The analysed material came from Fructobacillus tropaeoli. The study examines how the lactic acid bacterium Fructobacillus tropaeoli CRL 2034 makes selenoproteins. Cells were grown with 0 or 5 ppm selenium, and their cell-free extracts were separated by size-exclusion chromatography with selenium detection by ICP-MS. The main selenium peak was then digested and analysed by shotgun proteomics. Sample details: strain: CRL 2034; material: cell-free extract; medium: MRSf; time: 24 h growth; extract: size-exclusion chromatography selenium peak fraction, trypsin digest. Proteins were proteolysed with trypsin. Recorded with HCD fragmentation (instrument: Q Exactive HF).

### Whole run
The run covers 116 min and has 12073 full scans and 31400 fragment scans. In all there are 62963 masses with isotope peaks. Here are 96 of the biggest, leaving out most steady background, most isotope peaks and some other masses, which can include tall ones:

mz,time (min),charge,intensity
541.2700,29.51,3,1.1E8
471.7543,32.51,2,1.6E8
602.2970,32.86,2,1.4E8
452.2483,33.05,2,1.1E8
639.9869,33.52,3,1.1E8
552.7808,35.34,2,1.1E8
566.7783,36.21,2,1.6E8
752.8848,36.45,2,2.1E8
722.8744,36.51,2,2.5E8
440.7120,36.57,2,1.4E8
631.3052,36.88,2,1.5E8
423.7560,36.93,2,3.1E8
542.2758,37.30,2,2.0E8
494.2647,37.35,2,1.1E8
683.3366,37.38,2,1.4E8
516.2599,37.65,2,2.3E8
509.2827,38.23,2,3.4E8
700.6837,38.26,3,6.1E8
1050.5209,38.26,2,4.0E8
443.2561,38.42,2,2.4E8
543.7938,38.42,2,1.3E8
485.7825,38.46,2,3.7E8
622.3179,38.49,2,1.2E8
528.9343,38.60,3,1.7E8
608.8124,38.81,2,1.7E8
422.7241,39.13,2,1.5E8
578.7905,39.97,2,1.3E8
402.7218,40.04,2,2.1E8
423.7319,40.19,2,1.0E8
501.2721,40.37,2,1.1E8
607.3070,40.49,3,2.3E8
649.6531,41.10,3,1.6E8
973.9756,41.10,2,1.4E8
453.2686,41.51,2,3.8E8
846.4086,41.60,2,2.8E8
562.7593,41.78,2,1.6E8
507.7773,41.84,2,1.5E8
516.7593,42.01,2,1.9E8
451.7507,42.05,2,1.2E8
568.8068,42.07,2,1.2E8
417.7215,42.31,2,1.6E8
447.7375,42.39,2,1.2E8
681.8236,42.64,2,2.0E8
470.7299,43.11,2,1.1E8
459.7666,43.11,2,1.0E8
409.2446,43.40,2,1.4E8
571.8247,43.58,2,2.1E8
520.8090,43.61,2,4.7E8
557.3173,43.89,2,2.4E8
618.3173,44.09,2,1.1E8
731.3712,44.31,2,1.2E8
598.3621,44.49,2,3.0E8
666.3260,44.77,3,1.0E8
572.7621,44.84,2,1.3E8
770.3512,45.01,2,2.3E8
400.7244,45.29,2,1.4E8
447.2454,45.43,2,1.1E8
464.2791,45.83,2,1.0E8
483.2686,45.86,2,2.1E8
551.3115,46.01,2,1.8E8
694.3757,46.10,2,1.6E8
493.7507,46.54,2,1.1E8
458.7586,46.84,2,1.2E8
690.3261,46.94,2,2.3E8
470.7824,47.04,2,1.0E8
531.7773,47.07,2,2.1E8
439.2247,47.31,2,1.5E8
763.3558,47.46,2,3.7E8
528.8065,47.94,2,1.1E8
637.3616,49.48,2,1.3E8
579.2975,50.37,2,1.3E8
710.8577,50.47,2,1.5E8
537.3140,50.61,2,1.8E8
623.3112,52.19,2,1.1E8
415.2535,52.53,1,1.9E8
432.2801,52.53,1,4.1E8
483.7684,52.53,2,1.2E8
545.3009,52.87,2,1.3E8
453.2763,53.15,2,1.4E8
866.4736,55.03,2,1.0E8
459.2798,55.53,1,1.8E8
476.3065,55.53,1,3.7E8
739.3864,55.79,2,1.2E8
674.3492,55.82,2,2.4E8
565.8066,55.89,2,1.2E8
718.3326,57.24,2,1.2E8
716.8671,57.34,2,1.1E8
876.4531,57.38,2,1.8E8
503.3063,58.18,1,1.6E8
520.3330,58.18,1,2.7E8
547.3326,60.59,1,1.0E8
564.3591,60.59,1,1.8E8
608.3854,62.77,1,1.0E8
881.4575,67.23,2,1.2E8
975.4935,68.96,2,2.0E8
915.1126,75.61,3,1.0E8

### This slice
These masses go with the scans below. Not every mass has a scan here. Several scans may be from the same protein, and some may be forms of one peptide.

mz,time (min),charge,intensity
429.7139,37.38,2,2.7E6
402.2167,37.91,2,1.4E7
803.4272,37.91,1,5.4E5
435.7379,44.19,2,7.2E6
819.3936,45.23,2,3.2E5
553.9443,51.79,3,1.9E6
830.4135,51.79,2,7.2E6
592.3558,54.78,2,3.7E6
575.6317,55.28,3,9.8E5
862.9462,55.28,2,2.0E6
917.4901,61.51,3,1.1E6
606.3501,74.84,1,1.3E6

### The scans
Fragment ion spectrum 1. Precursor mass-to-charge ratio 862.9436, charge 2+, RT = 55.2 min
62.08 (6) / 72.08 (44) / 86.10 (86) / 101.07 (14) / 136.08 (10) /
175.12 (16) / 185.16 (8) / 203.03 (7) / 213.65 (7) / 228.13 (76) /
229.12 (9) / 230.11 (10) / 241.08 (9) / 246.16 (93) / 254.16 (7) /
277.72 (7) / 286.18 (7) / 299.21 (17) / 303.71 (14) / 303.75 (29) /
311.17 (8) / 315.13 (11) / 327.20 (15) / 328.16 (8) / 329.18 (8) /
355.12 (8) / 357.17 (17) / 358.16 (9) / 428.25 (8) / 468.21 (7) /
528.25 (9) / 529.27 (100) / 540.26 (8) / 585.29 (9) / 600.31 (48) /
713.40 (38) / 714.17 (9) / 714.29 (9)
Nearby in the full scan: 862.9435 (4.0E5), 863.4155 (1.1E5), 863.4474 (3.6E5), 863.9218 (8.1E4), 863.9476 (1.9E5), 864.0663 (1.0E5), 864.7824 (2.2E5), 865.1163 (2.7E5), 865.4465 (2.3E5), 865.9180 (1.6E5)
Peaks accounted for: y5 529.27, y2 246.16, Imm-L/I 86.10, b3 228.13, y6 600.31, Imm-V 72.08, y7 713.40, a4 299.21, y1 175.12, b4 327.20, Imm-Q 101.07, VE internal 229.12, VEE internal 358.16, b6 585.29
Candidate peptides:
#1 GGLVEEEGQILAPADAR | 99%
Protein: Diacylglycerol kinase (FTRO_0022230, A0A3F3H268)

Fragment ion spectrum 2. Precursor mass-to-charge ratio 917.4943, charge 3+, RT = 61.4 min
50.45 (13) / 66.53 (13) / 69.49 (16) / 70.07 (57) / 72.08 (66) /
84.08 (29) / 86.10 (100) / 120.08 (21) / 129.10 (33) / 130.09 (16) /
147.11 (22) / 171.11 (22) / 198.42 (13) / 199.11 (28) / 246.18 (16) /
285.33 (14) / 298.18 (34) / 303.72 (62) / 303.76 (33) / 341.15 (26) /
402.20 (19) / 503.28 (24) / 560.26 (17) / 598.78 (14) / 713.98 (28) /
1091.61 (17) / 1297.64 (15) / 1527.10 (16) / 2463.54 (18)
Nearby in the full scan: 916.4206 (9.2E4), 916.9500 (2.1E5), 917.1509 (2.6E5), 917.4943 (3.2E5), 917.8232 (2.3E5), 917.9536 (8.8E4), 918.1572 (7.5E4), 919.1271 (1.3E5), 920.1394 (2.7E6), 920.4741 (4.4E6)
Peaks accounted for: no assignments
Candidate peptides: unidentified

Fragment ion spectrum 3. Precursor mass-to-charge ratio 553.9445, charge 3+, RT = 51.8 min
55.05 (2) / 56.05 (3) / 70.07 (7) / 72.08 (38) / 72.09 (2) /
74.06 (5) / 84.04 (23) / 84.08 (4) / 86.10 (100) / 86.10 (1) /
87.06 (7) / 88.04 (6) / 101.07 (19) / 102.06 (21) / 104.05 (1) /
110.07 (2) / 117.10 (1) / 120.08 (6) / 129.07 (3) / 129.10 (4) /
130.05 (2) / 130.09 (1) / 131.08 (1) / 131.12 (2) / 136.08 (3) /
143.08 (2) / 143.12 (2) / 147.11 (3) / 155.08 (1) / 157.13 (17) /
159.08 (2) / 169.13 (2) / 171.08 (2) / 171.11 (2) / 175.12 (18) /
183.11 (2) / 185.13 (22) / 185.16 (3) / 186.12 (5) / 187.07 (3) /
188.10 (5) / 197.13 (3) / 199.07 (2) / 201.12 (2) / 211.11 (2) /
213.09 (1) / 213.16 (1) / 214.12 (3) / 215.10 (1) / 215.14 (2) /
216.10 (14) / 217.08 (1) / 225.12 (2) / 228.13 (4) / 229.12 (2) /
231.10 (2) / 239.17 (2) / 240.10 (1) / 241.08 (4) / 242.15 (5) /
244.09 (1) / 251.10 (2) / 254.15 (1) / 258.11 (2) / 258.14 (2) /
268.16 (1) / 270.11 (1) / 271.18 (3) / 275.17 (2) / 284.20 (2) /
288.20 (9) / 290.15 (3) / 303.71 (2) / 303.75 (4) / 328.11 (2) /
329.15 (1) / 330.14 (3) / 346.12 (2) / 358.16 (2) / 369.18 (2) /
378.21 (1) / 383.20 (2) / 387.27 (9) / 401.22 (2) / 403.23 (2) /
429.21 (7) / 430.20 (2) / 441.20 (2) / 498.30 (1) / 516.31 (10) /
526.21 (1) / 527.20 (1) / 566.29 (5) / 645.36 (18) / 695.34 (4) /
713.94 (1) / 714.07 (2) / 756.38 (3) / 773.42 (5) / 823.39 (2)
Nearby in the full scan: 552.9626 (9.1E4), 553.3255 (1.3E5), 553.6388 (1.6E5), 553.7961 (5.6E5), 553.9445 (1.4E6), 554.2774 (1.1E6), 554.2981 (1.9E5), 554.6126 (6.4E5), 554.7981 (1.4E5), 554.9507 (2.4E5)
Peaks accounted for: Imm-L/I 86.10, Imm-V 72.08, Imm-E-18 84.04, Imm-E 102.06, Imm-Q 101.07, y1 175.12, y5 645.36, b2 216.10, y4 516.31, y3 387.27, y2 288.20, a1 87.06, b4 429.21, Imm-D 88.04, Imm-T 74.06, NV-28 internal 186.12, LQ internal 242.15, a2 188.10, y6 773.42, VI-28 internal 185.16, b3 330.14, y2-17 271.18, NV internal 214.12, y6-17 756.38, TE internal 231.10, EV-18 internal 211.11, QE internal 258.11, a4 401.22, b2-17 199.07, DTE-18 internal 328.11, EEV internal 358.16, EV internal 229.12, DTE internal 346.12, EV-28 internal 201.12, VI internal 213.16, QE-18 internal 240.10, DT internal 217.08, b5-17 527.20, NVD internal 329.15, TE-18 internal 213.09, y4-18 498.30, VD internal 215.10, y6-18^2 378.21
Candidate peptides:
#1 NTNVDTELQEEVIR | 99%
Protein: DUF4044 domain-containing protein (FTRO_0012720, A0A3F3GX14)

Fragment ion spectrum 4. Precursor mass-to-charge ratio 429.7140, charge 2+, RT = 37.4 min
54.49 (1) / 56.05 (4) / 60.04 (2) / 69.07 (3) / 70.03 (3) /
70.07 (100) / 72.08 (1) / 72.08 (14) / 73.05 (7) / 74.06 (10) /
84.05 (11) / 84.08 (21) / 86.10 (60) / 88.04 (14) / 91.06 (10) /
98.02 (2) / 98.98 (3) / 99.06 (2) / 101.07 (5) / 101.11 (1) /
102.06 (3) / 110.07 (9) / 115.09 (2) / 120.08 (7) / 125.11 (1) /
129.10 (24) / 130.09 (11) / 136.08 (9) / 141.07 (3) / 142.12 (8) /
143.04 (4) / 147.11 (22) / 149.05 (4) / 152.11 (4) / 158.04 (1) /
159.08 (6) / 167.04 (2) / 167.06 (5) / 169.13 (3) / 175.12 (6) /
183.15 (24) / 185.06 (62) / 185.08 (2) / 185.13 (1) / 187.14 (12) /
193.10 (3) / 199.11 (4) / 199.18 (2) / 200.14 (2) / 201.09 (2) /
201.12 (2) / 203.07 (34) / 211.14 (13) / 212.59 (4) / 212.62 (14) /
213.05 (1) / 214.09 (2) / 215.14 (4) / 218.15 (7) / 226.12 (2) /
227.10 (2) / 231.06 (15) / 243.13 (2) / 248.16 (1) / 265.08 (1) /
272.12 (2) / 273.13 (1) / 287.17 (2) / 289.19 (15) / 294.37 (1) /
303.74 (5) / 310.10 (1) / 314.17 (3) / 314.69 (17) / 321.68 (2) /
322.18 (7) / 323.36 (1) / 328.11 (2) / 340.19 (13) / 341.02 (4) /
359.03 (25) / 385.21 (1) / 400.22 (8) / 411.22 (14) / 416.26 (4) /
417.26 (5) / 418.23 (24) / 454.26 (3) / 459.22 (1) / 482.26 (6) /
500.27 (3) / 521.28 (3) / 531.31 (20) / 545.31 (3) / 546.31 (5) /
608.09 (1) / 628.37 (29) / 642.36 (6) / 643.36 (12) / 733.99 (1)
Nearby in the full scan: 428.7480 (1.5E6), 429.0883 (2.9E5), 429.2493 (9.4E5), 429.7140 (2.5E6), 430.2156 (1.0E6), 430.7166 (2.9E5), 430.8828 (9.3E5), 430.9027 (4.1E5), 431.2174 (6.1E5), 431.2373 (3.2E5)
Peaks accounted for: Imm-P 70.07, Imm-L/I 86.10, a2 203.07, y6 628.37, PL-28 internal 183.15, y4 418.23, y1-18 129.10, y1 147.11, Imm-K-17 84.08, y5 531.31, y6^2 314.69, b2 231.06, y3 289.19, PLEA internal 411.22, a1 88.04, PL internal 211.14, PLE internal 340.19, y1-17 130.09, Imm-E-18 84.05, y4-18 400.22, y2 218.15, PLEAA internal 482.26, LE-28 internal 215.14, LEA internal 314.17, Imm-E 102.06, y2-18 200.14, y2-17 201.12, EA internal 201.09, LE internal 243.13, EAA internal 272.12, b3 328.11, LEAA internal 385.21, b3-18 310.10, b2-18 213.05, Imm-K 101.11
Candidate peptides:
#1 DDPLEAAK | 99%
Protein: Diacylglycerol kinase (FTRO_0022230, A0A3F3H268)

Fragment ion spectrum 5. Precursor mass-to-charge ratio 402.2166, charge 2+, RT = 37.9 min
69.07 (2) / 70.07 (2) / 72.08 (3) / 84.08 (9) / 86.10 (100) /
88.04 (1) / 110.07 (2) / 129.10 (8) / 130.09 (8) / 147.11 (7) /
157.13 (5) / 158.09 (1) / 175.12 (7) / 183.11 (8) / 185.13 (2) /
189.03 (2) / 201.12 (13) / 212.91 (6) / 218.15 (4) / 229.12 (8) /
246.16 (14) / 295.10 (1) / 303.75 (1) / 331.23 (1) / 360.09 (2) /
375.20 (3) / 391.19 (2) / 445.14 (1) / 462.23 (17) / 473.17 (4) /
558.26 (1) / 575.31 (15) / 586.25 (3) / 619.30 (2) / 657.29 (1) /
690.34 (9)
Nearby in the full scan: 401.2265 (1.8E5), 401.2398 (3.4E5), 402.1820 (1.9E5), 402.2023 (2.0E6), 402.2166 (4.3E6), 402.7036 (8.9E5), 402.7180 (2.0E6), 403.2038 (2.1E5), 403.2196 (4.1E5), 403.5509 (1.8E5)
Peaks accounted for: Imm-L/I 86.10, y4 462.23, y5 575.31, y2 246.16, a2 201.12, y6 690.34, b2 229.12, y1 175.12, y3 375.20, y1-17 158.09, Imm-D 88.04
Candidate peptides:
#1 LDISEAR | 99%
Protein: Uncharacterized protein (R53137_KAKDMLNK_00725, A0ABM9MTL5)

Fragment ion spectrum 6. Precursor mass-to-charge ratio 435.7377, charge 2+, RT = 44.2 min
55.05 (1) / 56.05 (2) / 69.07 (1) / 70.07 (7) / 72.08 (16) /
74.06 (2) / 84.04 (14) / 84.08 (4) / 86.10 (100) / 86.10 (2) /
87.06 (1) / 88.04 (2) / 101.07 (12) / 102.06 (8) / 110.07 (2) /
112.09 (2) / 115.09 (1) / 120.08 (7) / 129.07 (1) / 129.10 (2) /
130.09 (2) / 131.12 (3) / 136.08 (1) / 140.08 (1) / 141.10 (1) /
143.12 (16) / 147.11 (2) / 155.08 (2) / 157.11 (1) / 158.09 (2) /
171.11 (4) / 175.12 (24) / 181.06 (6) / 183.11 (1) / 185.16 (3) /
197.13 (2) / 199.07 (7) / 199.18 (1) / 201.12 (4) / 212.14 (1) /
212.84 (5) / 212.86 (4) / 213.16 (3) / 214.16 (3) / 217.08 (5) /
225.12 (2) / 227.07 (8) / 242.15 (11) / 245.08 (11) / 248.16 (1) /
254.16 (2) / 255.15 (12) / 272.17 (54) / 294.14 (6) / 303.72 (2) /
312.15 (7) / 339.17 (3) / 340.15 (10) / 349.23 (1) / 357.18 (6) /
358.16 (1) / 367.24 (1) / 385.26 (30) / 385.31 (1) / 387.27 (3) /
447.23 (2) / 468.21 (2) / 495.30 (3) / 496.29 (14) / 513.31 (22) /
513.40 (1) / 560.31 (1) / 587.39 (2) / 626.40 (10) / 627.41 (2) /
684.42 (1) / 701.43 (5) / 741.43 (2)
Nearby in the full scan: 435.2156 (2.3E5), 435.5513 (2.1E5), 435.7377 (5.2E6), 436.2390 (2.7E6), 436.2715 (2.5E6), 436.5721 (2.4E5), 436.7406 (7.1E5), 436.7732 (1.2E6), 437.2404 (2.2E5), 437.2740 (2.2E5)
Peaks accounted for: Imm-L/I 86.10, y2 272.17, y3 385.26, y1 175.12, y4 513.31, Imm-E-18 84.04, y4-17 496.29, Imm-Q 101.07, y2-17 255.15, b2 245.08, LQ internal 242.15, b3-18 340.15, y5 626.40, a1 102.06, b2-18 227.07, Imm-P 70.07, DLQ internal 357.18, a2 217.08, y4-18 495.30, LQ-28 internal 214.16, b4-18 468.21, Imm-D 88.04, y6 741.43, y1-17 158.09, Imm-R-17 112.09, y2-18 254.16, y3-18 367.24, y1-18 157.11, b3 358.16
Candidate peptides:
#1 EDLQIPR | 99%
Protein: Putative nucleoside-diphosphate-sugar epimerase (FTRO_0020370, A0A3F3H8P5)

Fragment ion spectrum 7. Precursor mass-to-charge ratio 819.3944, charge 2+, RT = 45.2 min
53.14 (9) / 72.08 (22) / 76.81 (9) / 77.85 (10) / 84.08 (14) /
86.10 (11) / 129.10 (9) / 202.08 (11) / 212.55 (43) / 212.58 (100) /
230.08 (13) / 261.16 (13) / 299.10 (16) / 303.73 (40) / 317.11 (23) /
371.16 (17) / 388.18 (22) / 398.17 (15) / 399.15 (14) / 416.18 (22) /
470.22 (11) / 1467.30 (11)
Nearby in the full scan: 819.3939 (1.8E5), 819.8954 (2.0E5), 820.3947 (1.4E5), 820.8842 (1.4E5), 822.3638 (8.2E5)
Peaks accounted for: no assignments
Candidate peptides: none found

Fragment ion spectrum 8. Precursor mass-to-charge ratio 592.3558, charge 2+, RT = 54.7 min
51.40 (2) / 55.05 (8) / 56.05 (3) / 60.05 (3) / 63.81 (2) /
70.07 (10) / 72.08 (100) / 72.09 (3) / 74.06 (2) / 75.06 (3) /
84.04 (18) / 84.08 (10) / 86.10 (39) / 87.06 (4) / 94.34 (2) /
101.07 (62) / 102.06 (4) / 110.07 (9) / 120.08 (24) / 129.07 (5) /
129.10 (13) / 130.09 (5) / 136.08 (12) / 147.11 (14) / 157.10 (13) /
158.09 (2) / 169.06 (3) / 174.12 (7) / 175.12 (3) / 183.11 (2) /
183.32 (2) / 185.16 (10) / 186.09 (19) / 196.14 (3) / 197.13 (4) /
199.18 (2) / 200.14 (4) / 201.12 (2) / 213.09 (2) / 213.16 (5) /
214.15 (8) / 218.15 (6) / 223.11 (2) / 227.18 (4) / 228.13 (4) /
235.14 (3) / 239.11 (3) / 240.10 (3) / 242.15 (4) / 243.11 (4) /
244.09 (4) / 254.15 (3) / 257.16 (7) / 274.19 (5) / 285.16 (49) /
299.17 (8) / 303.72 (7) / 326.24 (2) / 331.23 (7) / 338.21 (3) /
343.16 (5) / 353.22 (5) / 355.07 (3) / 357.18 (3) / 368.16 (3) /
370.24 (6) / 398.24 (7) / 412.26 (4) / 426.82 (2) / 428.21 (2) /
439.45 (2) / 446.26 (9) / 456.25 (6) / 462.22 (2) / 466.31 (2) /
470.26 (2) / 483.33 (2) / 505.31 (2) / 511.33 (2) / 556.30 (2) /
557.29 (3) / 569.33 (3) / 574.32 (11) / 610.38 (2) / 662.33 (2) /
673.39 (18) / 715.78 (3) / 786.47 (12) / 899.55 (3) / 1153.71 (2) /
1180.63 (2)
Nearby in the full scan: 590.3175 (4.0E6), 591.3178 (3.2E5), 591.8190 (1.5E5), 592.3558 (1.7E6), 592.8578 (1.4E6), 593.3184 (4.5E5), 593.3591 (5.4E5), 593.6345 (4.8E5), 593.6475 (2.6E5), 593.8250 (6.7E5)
Peaks accounted for: Imm-V 72.08, Imm-Q 101.07, b3 285.16, Imm-L/I 86.10, GQ internal 186.09, Imm-Q-17 84.04, y6 673.39, y1 147.11, b2 157.10, a2 129.10, y7 786.47, y5 574.32, LV-28 internal 185.16, Imm-K-17 84.08, y4 446.26, QI-28 internal 214.15, GQI internal 299.17, y3 331.23, a3 257.16, b4 398.24, y2 218.15, LVQD internal 456.25, a4 370.24, VQD internal 343.16, y1-17 130.09, LV internal 213.16, VQ internal 228.13, IL internal 227.18, QI internal 242.15, GQIL internal 412.26, QD internal 244.09, y2-18 200.14, y5-17 557.29, QDL internal 357.18, y8 899.55, QDLA internal 428.21, y9-18^2 505.31, ILV internal 326.24, GQ-28 internal 158.09, y5-18 556.30, IL-28 internal 199.18, y2-17 201.12
Candidate peptides:
#1 VGQILVQDLAK | 99%
Protein: Putative nucleoside-diphosphate-sugar epimerase (FTRO_0020370, A0A3F3H8P5)

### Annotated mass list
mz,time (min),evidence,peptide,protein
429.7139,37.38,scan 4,DDPLEAAK,Diacylglycerol kinase (A0A3F3H268)
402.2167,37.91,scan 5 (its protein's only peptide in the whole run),LDISEAR,Uncharacterized protein (A0ABM9MTL5) (rests on one peptide)
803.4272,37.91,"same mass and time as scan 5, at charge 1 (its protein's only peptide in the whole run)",LDISEAR,Uncharacterized protein (A0ABM9MTL5) (rests on one peptide)
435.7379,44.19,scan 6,EDLQIPR,Putative nucleoside-diphosphate-sugar epimerase (A0A3F3H8P5)
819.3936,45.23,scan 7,not assigned,-
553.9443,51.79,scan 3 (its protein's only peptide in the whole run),NTNVDTELQEEVIR,DUF4044 domain-containing protein (A0A3F3GX14) (rests on one peptide)
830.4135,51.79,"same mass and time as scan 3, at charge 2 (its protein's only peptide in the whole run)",NTNVDTELQEEVIR,DUF4044 domain-containing protein (A0A3F3GX14) (rests on one peptide)
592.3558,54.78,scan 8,VGQILVQDLAK,Putative nucleoside-diphosphate-sugar epimerase (A0A3F3H8P5)
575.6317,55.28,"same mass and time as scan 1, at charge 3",GGLVEEEGQILAPADAR,Diacylglycerol kinase (A0A3F3H268)
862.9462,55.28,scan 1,GGLVEEEGQILAPADAR,Diacylglycerol kinase (A0A3F3H268)
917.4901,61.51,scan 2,not assigned,-
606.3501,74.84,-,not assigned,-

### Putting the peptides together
- Scans 1 and 4: 2 peptides of Diacylglycerol kinase (FTRO_0022230, A0A3F3H268). These scans cover residues 107-114 and 133-149 of its 354 residues.
- Scans 6 and 8: 2 peptides of Putative nucleoside-diphosphate-sugar epimerase (FTRO_0020370, A0A3F3H8P5). These scans cover residues 13-23 and 179-185 of its 220 residues.